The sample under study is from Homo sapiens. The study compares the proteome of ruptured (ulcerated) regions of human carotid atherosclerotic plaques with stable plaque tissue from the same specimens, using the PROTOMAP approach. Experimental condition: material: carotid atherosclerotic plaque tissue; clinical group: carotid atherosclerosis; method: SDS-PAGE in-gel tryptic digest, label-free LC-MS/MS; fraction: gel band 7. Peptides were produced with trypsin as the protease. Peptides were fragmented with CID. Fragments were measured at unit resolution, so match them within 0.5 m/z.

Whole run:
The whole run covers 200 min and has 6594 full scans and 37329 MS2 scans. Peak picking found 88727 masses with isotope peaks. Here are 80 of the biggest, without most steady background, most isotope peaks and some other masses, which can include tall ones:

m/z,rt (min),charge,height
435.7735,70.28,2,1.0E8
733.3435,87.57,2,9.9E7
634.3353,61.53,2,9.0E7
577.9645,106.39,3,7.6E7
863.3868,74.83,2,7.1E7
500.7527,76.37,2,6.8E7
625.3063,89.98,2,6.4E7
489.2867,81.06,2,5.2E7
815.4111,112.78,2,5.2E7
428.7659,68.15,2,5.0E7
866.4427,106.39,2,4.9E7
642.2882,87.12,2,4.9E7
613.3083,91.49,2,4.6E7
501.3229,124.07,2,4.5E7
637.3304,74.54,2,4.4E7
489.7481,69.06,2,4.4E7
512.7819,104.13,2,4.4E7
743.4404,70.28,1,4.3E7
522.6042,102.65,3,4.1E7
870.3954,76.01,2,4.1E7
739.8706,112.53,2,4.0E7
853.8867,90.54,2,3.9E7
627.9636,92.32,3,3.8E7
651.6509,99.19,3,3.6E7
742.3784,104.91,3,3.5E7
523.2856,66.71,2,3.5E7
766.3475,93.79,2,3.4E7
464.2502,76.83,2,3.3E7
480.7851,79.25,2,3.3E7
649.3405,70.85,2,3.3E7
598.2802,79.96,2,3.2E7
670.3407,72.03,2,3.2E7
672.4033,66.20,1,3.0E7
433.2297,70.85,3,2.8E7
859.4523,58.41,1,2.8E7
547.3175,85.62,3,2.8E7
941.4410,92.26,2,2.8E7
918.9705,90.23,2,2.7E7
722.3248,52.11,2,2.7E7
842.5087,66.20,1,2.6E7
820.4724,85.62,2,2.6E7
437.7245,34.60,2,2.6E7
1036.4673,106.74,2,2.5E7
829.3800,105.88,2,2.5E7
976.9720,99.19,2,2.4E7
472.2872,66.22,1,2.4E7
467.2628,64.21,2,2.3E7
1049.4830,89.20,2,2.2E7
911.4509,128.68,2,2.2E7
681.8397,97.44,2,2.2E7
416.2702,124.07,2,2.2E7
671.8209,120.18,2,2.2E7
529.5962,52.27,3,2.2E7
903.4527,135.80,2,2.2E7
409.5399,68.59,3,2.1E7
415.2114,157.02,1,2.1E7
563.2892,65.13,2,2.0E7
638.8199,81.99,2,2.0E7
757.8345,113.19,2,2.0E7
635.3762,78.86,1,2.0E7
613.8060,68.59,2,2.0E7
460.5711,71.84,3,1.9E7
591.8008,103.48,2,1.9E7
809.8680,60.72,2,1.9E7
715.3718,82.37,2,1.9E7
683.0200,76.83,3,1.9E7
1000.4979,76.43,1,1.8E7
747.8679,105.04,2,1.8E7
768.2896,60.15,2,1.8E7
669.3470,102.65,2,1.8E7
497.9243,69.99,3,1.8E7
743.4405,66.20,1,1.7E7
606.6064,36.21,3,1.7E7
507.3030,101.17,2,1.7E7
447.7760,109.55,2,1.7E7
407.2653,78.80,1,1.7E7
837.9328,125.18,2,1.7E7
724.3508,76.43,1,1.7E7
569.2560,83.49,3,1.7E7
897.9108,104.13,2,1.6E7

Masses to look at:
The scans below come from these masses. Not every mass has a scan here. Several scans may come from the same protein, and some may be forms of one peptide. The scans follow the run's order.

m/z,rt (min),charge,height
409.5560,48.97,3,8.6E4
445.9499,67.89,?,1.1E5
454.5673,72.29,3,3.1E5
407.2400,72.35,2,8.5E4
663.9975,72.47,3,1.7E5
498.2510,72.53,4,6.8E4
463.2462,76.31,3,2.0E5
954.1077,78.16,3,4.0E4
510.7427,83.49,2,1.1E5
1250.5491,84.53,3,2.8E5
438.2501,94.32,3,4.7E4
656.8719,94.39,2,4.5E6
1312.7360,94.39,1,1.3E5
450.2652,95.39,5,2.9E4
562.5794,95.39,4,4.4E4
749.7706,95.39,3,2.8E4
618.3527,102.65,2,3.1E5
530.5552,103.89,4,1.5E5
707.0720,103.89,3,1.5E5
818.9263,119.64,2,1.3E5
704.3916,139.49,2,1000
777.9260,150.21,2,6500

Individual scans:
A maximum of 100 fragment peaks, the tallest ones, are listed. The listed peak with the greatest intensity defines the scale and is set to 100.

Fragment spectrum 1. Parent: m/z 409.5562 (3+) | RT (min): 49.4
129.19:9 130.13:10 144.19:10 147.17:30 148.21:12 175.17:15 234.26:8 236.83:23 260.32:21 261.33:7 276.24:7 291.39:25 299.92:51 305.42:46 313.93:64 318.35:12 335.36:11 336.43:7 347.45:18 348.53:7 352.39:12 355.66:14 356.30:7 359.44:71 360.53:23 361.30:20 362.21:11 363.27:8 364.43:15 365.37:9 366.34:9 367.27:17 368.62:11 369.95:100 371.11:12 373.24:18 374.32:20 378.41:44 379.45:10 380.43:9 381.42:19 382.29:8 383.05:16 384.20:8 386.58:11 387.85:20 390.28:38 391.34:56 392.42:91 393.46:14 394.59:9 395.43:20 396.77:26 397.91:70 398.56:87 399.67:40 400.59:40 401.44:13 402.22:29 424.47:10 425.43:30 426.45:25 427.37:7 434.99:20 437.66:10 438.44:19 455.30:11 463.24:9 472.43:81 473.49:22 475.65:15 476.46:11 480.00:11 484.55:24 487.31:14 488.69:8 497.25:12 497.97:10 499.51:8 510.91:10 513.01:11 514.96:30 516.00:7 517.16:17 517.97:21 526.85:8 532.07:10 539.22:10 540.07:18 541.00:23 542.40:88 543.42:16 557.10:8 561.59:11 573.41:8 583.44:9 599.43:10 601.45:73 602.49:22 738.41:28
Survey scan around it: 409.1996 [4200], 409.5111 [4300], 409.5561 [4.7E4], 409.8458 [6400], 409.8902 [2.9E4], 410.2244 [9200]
Ion assignments:
m/z 147.17: y1
m/z 260.32: y2
m/z 313.93: y5++
m/z 378.41: y6++
m/z 472.43: b5
m/z 236.83: b5++
m/z 374.32: b7++
m/z 473.49: b5 isotope
Top candidate: FLPGGKM[+15.9949]GYLK
Probability correct: 0.55
Source protein: Bromodomain-containing protein 9 (BRD9, Q9H8M2), if the peptide is right

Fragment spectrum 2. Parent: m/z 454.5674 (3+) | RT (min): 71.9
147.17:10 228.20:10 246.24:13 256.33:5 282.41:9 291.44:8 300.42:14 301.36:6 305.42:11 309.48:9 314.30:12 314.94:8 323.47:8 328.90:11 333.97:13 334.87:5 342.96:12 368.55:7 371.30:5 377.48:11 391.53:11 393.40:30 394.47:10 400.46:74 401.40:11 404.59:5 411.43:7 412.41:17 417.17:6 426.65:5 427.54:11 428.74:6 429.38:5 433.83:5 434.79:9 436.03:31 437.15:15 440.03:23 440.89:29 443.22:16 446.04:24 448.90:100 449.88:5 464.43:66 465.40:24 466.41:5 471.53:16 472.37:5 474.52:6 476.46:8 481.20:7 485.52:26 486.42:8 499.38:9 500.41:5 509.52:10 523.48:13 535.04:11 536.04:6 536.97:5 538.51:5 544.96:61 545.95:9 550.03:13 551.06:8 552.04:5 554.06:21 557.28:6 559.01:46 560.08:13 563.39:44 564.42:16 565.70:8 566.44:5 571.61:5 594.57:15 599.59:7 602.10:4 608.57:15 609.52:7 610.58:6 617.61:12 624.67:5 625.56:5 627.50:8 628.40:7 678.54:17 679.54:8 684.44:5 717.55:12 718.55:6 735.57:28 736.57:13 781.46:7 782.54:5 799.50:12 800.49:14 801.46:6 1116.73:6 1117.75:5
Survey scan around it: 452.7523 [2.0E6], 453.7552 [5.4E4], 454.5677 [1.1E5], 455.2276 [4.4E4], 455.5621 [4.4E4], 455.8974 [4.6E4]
Ion assignments:
m/z 147.17: y1
m/z 246.24: y2
m/z 678.54: y6
m/z 735.57: y7
m/z 368.55: y7++
m/z 538.51: y11++
m/z 627.50: b6
m/z 314.30: b6++
m/z 684.44: b7
m/z 342.96: b7++
m/z 436.03: b9++
m/z 509.52: b10++
m/z 1116.73: b11
m/z 559.01: b11++
m/z 608.57: b12++
m/z 228.20: y2-H2O
m/z 474.52: y4-H2O
m/z 305.42: b6-H2O++
m/z 333.97: b7-H2O++
m/z 550.03: b11-H2O++
m/z 448.90: precursor-H2O+++
m/z 679.54: y6 isotope
m/z 736.57: y7 isotope
Top candidate: [+42.0106]-MLGPEGGEGFVVK
Probability correct: 0.60
Source protein: Heterogeneous nuclear ribonucleoprotein F (HNRNPF, P52597), if the peptide is right

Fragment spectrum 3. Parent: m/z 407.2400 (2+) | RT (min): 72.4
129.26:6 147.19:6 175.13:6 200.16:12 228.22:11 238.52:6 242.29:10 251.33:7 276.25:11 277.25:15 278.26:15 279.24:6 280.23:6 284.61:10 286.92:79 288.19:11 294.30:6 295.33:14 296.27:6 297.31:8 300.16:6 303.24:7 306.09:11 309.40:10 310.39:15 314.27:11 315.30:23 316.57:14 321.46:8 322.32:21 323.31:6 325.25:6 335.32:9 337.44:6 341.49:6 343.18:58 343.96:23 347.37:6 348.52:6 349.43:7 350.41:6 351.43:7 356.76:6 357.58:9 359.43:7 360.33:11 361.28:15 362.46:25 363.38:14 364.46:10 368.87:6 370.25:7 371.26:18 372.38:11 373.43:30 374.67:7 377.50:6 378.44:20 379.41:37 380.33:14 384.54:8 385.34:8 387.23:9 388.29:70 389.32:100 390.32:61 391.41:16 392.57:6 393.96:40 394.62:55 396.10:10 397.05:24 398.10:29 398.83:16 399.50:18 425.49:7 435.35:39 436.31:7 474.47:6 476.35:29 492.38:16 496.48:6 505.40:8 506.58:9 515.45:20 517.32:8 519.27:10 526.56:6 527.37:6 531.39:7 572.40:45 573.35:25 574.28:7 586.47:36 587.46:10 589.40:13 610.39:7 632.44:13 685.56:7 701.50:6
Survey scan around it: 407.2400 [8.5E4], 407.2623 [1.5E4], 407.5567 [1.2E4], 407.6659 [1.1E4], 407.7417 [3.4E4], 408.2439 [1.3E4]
Ion assignments:
m/z 175.13: y1
m/z 322.32: y2
m/z 435.35: y3
m/z 572.40: y4
m/z 286.92: y4++
m/z 685.56: y5
m/z 343.18: y5++
m/z 129.26: b2
m/z 242.29: b3
m/z 379.41: b4
m/z 492.38: b5
m/z 361.28: b4-H2O
m/z 436.31: y3 isotope
Top candidate: GAIHIFR
Probability correct: 0.99
Source protein: Periostin (POSTN, Q15063)

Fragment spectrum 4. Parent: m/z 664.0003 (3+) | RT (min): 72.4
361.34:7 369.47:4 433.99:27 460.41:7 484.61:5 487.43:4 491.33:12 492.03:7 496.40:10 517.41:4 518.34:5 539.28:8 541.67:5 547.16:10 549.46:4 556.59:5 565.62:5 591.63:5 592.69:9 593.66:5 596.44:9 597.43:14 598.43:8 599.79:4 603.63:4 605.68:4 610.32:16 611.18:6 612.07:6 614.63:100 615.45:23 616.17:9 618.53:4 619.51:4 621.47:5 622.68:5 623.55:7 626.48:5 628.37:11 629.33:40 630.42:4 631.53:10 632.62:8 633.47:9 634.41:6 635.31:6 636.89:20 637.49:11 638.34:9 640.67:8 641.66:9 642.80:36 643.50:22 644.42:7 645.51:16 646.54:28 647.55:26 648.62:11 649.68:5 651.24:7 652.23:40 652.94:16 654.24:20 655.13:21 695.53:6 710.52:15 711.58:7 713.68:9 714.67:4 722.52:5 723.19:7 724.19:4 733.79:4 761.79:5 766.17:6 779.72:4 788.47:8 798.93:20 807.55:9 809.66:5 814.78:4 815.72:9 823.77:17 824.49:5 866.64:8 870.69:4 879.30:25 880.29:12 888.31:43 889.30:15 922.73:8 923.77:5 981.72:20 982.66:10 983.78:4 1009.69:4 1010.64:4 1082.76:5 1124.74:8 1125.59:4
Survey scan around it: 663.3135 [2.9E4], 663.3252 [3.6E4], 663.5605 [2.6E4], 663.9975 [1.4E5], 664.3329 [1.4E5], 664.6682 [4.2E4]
Ion assignments:
m/z 361.34: y3
m/z 460.41: y4
m/z 597.43: y5
m/z 710.52: y6
m/z 809.66: y7
m/z 866.64: y8
m/z 433.99: y8++
m/z 981.72: y9
m/z 491.33: y9++
m/z 1082.76: y10
m/z 823.77: y15++
m/z 888.31: y16++
m/z 547.16: b5
m/z 807.55: b7
m/z 815.72: b15++
m/z 922.73: b17++
m/z 496.40: b9-H2O++
m/z 592.69: y11++ or y16+++
m/z 711.58: y6 isotope
m/z 982.66: y9 isotope
Top candidate: SKESDIM[+15.9949]TTN[+0.9840]GVIHVVDK
Probability correct: 0.98
Source protein: Periostin (POSTN, Q15063)

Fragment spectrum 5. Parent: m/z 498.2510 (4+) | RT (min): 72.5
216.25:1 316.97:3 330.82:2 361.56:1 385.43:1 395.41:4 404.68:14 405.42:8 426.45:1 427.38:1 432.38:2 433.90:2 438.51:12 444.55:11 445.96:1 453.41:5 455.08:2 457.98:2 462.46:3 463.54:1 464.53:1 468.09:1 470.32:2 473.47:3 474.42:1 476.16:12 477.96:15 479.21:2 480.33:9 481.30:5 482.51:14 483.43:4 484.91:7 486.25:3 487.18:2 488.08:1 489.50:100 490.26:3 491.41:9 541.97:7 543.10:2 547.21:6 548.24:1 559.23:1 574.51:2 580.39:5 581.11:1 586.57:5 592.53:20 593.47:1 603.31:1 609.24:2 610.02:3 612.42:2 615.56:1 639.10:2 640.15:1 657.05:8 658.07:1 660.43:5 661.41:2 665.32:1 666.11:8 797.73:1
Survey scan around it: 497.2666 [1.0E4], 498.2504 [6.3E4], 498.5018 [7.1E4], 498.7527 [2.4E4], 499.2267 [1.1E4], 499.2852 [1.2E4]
Ion assignments:
m/z 405.42: y7++
m/z 491.41: y9++
m/z 541.97: y10++
m/z 666.11: y12++
m/z 444.55: y12+++
m/z 432.38: b4
m/z 547.21: b5
m/z 660.43: b6
m/z 404.68: b7++
m/z 580.39: y5-NH3
m/z 476.16: y13-H2O+++
m/z 592.53: y11++ or y16+++
m/z 548.24: b5 isotope
m/z 661.41: b6 isotope
Top candidate: SKESDIM[+15.9949]TTN[+0.9840]GVIHVVDK
Probability correct: 0.85
Source protein: Periostin (POSTN, Q15063)

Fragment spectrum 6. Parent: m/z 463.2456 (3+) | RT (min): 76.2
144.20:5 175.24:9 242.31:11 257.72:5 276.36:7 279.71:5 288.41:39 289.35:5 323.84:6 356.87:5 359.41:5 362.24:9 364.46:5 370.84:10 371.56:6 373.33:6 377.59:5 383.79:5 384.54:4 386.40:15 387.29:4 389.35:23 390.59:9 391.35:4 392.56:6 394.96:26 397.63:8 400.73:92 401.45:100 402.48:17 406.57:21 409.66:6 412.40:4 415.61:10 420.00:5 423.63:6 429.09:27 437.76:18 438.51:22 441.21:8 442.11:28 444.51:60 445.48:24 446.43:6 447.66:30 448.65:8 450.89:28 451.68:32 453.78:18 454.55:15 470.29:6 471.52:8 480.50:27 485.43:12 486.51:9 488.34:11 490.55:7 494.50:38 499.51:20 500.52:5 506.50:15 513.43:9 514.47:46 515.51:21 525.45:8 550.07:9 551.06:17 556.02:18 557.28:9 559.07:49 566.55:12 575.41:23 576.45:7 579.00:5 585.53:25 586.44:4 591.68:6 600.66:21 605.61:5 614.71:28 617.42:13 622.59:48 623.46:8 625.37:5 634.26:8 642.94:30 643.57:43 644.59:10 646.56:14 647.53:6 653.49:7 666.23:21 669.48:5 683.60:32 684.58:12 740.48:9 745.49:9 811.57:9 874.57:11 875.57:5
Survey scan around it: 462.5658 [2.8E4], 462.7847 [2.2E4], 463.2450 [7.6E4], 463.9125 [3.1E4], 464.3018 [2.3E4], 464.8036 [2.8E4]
Ion assignments: -
Top candidate: unassigned

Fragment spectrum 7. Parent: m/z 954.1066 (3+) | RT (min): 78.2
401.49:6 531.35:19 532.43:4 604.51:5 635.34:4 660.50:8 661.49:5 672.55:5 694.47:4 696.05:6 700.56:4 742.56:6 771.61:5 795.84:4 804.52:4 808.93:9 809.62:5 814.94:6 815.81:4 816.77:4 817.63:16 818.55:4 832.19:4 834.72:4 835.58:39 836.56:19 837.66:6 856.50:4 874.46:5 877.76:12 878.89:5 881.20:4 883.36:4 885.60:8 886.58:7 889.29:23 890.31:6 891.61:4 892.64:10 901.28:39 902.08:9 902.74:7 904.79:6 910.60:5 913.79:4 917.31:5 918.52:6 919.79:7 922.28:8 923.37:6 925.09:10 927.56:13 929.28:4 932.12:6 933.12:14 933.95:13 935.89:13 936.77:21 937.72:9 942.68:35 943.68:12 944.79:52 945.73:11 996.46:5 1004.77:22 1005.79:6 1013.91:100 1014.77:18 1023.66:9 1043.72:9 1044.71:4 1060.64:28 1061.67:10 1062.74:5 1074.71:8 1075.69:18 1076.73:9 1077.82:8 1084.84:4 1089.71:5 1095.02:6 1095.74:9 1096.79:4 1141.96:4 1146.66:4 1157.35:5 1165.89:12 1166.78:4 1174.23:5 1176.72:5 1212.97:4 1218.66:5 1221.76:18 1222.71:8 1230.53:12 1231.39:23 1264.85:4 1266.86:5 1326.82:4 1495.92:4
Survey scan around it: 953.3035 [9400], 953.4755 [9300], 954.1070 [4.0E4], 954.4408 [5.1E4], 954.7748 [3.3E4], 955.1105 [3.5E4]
Ion assignments:
m/z 531.35: y5
m/z 660.50: y6
m/z 885.60: y8
m/z 942.68: y9
m/z 1043.72: y10
m/z 808.93: y16++
m/z 901.28: y18++
m/z 936.77: y19++
m/z 1013.91: y21++
m/z 1230.53: y24++
m/z 401.49: b4
m/z 672.55: b6
m/z 835.58: b7
m/z 1060.64: b10
m/z 1165.89: b23++
m/z 927.56: y19-H2O++
m/z 1004.77: y21-H2O++
m/z 1221.76: y24-H2O++
m/z 532.43: y5 isotope
m/z 836.56: b7 isotope
m/z 943.68: y9 isotope
m/z 1044.71: y10 isotope
m/z 1061.67: b10 isotope
Top candidate: VTEAPC[+71.0371]YPGAPSTEASGQTGPQEPTSAR
Probability correct: 0.35
Source protein: Alpha-taxilin (TXLNA, P40222), if the peptide is right

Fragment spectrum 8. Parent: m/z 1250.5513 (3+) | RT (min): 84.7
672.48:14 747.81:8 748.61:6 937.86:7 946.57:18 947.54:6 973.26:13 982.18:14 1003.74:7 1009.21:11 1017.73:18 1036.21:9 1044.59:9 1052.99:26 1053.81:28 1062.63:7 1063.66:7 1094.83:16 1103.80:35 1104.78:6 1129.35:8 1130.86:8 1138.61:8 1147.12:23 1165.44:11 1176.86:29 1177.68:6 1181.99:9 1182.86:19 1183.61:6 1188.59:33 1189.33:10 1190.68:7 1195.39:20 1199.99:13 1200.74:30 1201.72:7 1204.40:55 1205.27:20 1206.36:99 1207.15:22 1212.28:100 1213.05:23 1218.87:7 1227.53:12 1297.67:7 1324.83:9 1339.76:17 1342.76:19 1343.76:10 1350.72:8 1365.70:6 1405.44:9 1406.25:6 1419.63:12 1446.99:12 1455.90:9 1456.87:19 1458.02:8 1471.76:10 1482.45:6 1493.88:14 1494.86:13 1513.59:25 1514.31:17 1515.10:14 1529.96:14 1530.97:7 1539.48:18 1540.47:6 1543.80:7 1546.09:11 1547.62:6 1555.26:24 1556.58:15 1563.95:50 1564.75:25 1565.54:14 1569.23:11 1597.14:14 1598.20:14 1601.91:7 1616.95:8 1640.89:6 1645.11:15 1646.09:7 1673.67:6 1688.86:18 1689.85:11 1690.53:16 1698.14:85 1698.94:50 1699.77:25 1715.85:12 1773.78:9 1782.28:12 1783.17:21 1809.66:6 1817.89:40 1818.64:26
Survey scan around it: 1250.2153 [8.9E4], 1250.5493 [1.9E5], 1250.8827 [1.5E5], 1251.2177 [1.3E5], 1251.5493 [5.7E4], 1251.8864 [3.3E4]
Ion assignments:
m/z 1342.76: y14
m/z 1597.14: y32++
m/z 1783.17: y36++
m/z 1818.64: y37++
m/z 1365.70: b13
m/z 946.57: b18++
m/z 982.18: b19++
m/z 1017.73: b20++
m/z 1052.99: b21++
m/z 1103.80: b22++
m/z 1147.12: b23++
m/z 1204.40: b24++
m/z 1513.59: b30++
m/z 1563.95: b31++
m/z 1698.14: b34++
m/z 1782.28: b36++
m/z 1817.89: b37++
m/z 1227.53: y13-H2O
m/z 1555.26: b31-H2O++
m/z 1343.76: y14 isotope
Top candidate: NAGNAEDPHTETQQPEATAAATSN[+0.9840]PSSMTDTPGNPAAP
Probability correct: 0.30
Alternatives: NAGNAEDPHTETQQ[+0.9840]PEATAAATSNPSSMTDTPGNPAAP, probability 0.25; NAGNAEDPHTETQ[+0.9840]QPEATAAATSNPSSMTDTPGNPAAP, probability 0.15; NAGN[+0.9840]AEDPHTETQQPEATAAATSNPSSMTDTPGNPAAP, probability 0.10
Source protein: BAG family molecular chaperone regulator 3 (BAG3, O95817), if the peptide is right

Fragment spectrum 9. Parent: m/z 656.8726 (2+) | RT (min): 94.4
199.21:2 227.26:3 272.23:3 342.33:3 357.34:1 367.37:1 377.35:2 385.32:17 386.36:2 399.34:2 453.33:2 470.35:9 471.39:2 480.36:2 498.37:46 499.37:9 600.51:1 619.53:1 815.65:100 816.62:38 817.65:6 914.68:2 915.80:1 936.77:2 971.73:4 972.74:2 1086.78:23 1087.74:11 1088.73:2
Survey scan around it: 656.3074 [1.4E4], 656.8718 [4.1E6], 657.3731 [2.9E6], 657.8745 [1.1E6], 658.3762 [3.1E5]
Ion assignments:
m/z 377.35: y3
m/z 619.53: y5
m/z 815.65: y7
m/z 971.73: y9
m/z 1086.78: y10
m/z 227.26: b2
m/z 342.33: b3
m/z 498.37: b5
m/z 936.77: b9
m/z 470.35: a5
m/z 499.37: b5 isotope
m/z 816.62: y7 isotope
m/z 972.74: y9 isotope
m/z 1087.74: y10 isotope
Top candidate: IIDGVPVEITEK
Probability correct: 0.99
Source protein: Periostin (POSTN, Q15063)

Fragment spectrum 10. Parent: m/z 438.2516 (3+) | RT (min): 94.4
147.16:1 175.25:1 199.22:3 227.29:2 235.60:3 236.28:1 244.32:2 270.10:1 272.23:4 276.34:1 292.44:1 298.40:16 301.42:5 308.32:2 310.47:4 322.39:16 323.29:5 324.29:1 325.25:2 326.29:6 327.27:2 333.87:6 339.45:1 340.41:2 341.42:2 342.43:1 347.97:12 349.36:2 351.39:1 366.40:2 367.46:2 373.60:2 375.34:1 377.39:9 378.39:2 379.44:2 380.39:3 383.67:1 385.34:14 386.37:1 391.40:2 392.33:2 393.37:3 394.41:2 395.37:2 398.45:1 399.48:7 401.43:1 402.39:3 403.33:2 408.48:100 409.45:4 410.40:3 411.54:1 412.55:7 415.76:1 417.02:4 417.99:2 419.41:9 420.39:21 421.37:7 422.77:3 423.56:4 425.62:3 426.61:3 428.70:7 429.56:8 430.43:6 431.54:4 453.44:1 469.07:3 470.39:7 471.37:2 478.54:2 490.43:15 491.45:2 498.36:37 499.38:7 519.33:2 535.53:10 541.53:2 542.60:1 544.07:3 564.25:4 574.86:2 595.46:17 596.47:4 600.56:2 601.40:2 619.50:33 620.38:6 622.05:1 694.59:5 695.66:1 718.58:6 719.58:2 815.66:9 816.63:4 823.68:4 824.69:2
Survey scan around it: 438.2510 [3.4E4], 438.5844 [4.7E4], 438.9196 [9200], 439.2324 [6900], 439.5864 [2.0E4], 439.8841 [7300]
The same neutral mass as scan 9, at another charge and at about the same time. The peaks in common include scan 9's b2, b5, y3, y5 and y7.
Ion assignments:
m/z 377.39: y3
m/z 490.43: y4
m/z 619.50: y5
m/z 718.58: y6
m/z 815.66: y7
m/z 408.48: y7++
m/z 544.07: y10++
m/z 600.56: y11++
m/z 227.29: b2
m/z 498.36: b5
m/z 595.46: b6
m/z 298.40: b6++
m/z 694.59: b7
m/z 347.97: b7++
m/z 823.68: b8
m/z 378.39: y3 isotope
m/z 491.45: y4 isotope
m/z 499.38: b5 isotope
m/z 596.47: b6 isotope
m/z 620.38: y5 isotope
m/z 695.66: b7 isotope
m/z 719.58: y6 isotope
m/z 816.63: y7 isotope
m/z 824.69: b8 isotope
Top candidate: IIDGVPVEITEK
Probability correct: 0.99
Source protein: Periostin (POSTN, Q15063)

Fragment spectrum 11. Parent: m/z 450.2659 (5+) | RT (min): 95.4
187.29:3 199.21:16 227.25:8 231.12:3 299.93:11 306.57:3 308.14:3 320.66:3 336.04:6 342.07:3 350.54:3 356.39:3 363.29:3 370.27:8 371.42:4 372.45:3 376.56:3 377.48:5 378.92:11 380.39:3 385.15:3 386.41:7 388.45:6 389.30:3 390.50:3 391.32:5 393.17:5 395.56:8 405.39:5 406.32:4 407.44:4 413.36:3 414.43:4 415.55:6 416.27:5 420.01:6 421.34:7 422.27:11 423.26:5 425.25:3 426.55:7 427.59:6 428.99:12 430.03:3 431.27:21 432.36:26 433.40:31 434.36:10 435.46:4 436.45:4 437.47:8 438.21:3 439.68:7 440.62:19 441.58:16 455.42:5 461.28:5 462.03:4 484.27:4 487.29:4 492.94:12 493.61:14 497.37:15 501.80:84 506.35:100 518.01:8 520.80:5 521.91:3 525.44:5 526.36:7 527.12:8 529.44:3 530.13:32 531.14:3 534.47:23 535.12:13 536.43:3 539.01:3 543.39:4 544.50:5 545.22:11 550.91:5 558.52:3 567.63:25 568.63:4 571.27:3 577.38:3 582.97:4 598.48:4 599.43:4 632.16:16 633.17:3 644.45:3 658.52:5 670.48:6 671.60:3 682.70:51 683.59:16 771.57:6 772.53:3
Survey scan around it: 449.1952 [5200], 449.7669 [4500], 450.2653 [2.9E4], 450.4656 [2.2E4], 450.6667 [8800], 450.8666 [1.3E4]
Ion assignments:
m/z 299.93: y5++
m/z 567.63: y10++
m/z 378.92: y10+++
m/z 632.16: y11++
m/z 682.70: y12++
m/z 227.25: b2
m/z 199.21: a2
Top candidate: LIKEGETITEVIHGEPIIKK
Probability correct: 0.99
Source protein: Periostin (POSTN, Q15063)

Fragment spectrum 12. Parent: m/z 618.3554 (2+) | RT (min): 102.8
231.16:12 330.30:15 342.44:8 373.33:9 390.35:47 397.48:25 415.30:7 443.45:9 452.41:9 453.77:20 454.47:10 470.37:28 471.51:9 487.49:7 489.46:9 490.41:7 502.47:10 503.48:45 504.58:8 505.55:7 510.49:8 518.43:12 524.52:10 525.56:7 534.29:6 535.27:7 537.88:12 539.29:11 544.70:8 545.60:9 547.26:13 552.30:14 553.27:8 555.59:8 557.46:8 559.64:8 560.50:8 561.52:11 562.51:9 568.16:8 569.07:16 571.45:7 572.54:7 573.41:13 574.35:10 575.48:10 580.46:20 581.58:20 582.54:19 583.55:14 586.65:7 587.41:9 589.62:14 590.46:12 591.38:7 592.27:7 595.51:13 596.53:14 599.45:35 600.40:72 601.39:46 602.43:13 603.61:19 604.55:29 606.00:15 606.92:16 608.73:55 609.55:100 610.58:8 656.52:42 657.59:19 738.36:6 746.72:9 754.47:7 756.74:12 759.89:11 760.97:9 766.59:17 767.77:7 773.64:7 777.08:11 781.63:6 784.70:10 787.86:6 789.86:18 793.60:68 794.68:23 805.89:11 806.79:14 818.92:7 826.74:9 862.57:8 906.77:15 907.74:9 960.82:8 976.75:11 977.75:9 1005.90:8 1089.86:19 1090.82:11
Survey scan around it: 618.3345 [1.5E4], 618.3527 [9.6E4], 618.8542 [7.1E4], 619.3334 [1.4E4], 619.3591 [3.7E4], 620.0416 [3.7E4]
Ion assignments:
m/z 373.33: y3
m/z 470.37: y4
m/z 599.45: y5
m/z 656.52: y6
m/z 793.60: y7
m/z 397.48: y7++
m/z 906.77: y8
m/z 1005.90: y9
m/z 503.48: y9++
m/z 568.16: y10++
m/z 231.16: b2
m/z 330.30: b3
m/z 443.45: b4
m/z 580.46: b5
m/z 766.59: b7
m/z 976.75: b9
m/z 1089.86: b10
m/z 452.41: y4-H2O
m/z 415.30: a4
m/z 609.55: precursor-H2O++
m/z 471.51: y4 isotope
m/z 657.59: y6 isotope
m/z 767.77: b7 isotope
m/z 794.68: y7 isotope
m/z 907.74: y8 isotope
m/z 1090.82: b10 isotope
Top candidate: TEVIHGEPIIK
Probability correct: 0.99
Source protein: Periostin (POSTN, Q15063)

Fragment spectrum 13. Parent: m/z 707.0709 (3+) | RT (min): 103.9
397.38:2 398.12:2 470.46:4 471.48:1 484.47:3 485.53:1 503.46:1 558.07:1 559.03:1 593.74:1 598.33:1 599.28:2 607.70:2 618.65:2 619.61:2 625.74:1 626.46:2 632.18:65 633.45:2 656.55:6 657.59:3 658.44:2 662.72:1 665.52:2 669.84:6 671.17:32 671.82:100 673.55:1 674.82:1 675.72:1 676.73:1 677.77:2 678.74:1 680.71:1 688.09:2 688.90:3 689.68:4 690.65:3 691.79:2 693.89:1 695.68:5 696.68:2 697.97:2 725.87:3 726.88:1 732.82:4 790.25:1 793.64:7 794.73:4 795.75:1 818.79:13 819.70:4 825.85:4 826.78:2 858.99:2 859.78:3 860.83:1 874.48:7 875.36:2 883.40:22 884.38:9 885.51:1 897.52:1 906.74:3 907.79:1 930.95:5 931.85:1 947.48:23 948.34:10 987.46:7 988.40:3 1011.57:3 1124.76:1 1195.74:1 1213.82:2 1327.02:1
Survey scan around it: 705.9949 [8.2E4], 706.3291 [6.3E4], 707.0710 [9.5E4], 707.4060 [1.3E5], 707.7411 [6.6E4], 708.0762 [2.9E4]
Compared with scan 12, this peptide measures about 883.49 Da heavier. Recurring here: that scan's y4, y6, y7, y7++ and y8.
Ion assignments:
m/z 470.46: y4
m/z 656.55: y6
m/z 793.64: y7
m/z 397.38: y7++
m/z 906.74: y8
m/z 618.65: y11++
m/z 818.79: y15++
m/z 883.40: y16++
m/z 947.48: y17++
m/z 484.47: b4
m/z 732.82: b13++
m/z 825.85: b15++
m/z 987.46: b18++
m/z 471.48: y4 isotope
m/z 485.53: b4 isotope
m/z 657.59: y6 isotope
m/z 794.73: y7 isotope
m/z 907.79: y8 isotope
Top candidate: LIKEGETITEVIHGEPIIK
Probability correct: 0.99
Source protein: Periostin (POSTN, Q15063)

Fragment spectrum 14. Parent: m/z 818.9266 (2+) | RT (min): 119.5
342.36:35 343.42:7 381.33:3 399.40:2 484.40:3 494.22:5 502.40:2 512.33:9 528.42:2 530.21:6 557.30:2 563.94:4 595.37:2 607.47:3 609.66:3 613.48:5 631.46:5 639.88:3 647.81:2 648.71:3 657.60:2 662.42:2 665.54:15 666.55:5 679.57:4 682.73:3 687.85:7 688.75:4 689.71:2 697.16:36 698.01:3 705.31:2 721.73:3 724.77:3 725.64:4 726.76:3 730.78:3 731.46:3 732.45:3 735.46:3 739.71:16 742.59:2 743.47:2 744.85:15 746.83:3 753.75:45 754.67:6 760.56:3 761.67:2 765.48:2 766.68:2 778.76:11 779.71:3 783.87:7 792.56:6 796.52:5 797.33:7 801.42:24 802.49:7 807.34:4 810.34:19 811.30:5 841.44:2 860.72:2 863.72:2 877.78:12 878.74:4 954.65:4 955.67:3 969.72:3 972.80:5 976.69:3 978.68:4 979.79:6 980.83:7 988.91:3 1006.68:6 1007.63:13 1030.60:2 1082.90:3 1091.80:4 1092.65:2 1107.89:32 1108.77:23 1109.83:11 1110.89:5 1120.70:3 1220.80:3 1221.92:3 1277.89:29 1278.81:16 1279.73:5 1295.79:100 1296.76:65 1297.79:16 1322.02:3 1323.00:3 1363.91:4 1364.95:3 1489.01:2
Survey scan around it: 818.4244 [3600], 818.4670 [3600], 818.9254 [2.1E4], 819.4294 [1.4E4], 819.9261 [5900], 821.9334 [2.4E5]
Ion assignments:
m/z 342.36: y3
m/z 528.42: y5
m/z 665.54: y6
m/z 778.76: y7
m/z 877.78: y8
m/z 1107.89: y10
m/z 1322.02: y12
m/z 631.46: b6
m/z 760.56: b7
m/z 972.80: b9
m/z 1295.79: b12
m/z 697.16: b13++
m/z 753.75: b14++
m/z 399.40: b4-H2O
m/z 512.33: b5-H2O
m/z 613.48: b6-H2O
m/z 742.59: b7-H2O
m/z 954.65: b9-H2O
m/z 1091.80: b10-H2O
m/z 1277.89: b12-H2O
m/z 744.85: b14-H2O++
m/z 502.40: a5
m/z 810.34: precursor-H2O++
m/z 666.55: y6 isotope
m/z 761.67: b7 isotope
m/z 779.71: y7 isotope
m/z 878.74: y8 isotope
m/z 955.67: b9-H2O isotope
m/z 1092.65: b10-H2O isotope
m/z 1108.77: y10 isotope
m/z 1278.81: b12-H2O isotope
m/z 1296.76: b12 isotope
m/z 1323.00: y12 isotope
Top candidate: EGETITEVIHGEPII
Probability correct: 0.99
Source protein: Periostin (POSTN, Q15063)

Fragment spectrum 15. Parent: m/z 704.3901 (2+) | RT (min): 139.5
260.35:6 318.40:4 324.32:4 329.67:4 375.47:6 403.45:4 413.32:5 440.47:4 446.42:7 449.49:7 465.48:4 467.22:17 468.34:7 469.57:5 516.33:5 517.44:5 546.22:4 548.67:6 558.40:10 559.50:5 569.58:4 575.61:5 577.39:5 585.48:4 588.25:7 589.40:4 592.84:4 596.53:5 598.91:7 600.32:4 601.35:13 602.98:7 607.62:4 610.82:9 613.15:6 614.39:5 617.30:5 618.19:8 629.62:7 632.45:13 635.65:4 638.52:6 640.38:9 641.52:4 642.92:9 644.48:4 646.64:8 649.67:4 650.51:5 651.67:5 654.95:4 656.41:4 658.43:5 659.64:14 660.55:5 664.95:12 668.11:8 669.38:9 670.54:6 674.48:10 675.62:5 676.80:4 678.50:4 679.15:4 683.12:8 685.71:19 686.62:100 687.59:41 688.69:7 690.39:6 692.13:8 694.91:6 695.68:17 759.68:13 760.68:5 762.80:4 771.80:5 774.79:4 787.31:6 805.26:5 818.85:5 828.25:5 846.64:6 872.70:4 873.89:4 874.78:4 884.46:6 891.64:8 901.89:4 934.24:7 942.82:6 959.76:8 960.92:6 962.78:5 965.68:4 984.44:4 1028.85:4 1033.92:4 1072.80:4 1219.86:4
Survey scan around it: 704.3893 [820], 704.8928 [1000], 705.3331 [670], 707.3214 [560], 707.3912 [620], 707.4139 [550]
Ion assignments:
m/z 260.35: y2
m/z 375.47: y3
m/z 446.42: y4
m/z 646.64: y6
m/z 759.68: y7
m/z 872.70: y8
m/z 959.76: y9
m/z 1072.80: y10
m/z 1219.86: y11
m/z 610.82: y11++
m/z 449.49: b4
m/z 891.64: b8
m/z 962.78: b9
m/z 318.40: b3-H2O
m/z 695.68: precursor-H2O++
m/z 760.68: y7 isotope
m/z 960.92: y9 isotope
Top candidate: STFLSLLEAADLK
Probability correct: 0.99
Source protein: Periostin (POSTN, Q15063)

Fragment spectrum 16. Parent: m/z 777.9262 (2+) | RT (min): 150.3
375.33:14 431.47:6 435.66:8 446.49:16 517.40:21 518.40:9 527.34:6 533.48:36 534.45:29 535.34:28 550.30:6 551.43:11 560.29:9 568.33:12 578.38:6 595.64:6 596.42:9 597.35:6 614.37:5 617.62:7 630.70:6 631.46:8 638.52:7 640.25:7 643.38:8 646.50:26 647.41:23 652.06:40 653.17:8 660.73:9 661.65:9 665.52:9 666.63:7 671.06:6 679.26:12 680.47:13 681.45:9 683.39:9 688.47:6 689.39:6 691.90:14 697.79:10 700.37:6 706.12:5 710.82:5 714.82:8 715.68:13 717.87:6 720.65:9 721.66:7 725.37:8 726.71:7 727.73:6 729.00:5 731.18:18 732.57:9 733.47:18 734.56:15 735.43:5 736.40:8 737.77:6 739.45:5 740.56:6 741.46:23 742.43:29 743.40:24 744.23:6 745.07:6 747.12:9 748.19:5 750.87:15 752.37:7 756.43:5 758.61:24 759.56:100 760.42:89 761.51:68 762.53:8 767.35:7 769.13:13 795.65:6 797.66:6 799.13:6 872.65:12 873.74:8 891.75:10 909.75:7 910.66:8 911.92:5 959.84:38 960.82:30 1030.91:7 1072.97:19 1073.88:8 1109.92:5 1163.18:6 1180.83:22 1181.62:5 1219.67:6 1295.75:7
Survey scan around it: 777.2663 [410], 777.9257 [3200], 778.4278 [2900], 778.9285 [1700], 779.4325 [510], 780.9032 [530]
Against scan 15, this peptide measures about 147.07 Da heavier. Recurring here: that scan's y3, y4, y6, y7, y8, y9 and y10. Shifted by that mass: that scan's b4 to 596.42 (b5 here), b9 to 1109.92 (b10 here).
Ion assignments:
m/z 375.33: y3
m/z 446.49: y4
m/z 517.40: y5
m/z 646.50: y6
m/z 759.56: y7
m/z 872.65: y8
m/z 959.84: y9
m/z 1072.97: y10
m/z 596.42: b5
m/z 683.39: b6
m/z 909.75: b8
m/z 1109.92: b10
m/z 1180.83: b11
m/z 1295.75: b12
m/z 652.06: y12-H2O++
m/z 578.38: b5-H2O
m/z 665.52: b6-H2O
m/z 891.75: b8-H2O
m/z 568.33: a5
m/z 769.13: precursor-H2O++
m/z 518.40: y5 isotope
m/z 873.74: y8 isotope
m/z 960.82: y9 isotope
m/z 1073.88: y10 isotope
Top candidate: FSTFLSLLEAADLK
Probability correct: 0.99
Source protein: Periostin (POSTN, Q15063)

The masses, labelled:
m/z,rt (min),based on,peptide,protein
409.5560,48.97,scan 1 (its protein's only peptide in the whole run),FLPGGKM[+15.9949]GYLK (uncertain),"BRD9, if the peptide is right (rests on one peptide)"
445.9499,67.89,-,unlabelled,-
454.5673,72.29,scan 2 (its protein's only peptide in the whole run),[+42.0106]-MLGPEGGEGFVVK (uncertain),"HNRNPF, if the peptide is right (rests on one peptide)"
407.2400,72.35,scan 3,GAIHIFR,POSTN
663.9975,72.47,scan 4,SKESDIM[+15.9949]TTN[+0.9840]GVIHVVDK,POSTN
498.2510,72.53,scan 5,SKESDIM[+15.9949]TTN[+0.9840]GVIHVVDK,POSTN
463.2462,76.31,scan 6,unlabelled,-
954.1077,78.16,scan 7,VTEAPC[+71.0371]YPGAPSTEASGQTGPQEPTSAR (only a guess),"TXLNA, if the peptide is right"
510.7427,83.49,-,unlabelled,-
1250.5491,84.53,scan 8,NAGNAEDPHTETQQPEATAAATSN[+0.9840]PSSMTDTPGNPAAP (only a guess),"BAG3, if the peptide is right"
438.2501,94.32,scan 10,IIDGVPVEITEK,POSTN
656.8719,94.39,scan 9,IIDGVPVEITEK,POSTN
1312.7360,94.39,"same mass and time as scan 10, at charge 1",IIDGVPVEITEK,POSTN
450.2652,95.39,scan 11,LIKEGETITEVIHGEPIIKK,POSTN
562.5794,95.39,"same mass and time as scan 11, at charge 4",LIKEGETITEVIHGEPIIKK,POSTN
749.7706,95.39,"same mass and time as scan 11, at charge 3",LIKEGETITEVIHGEPIIKK,POSTN
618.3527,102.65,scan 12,TEVIHGEPIIK,POSTN
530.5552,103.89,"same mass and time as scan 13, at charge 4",LIKEGETITEVIHGEPIIK,POSTN
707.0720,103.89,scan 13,LIKEGETITEVIHGEPIIK,POSTN
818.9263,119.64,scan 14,EGETITEVIHGEPII,POSTN
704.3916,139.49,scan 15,STFLSLLEAADLK,POSTN
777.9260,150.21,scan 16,FSTFLSLLEAADLK,POSTN

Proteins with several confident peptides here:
- Scans 3, 4, 5, 9, 10, 11, 12, 13, 14, 15 and 16: 9 peptides of Periostin (POSTN, Q15063). These scans cover residues 483-489, 509-522, 609-626, 713-732 and 736-747 of its 836 residues.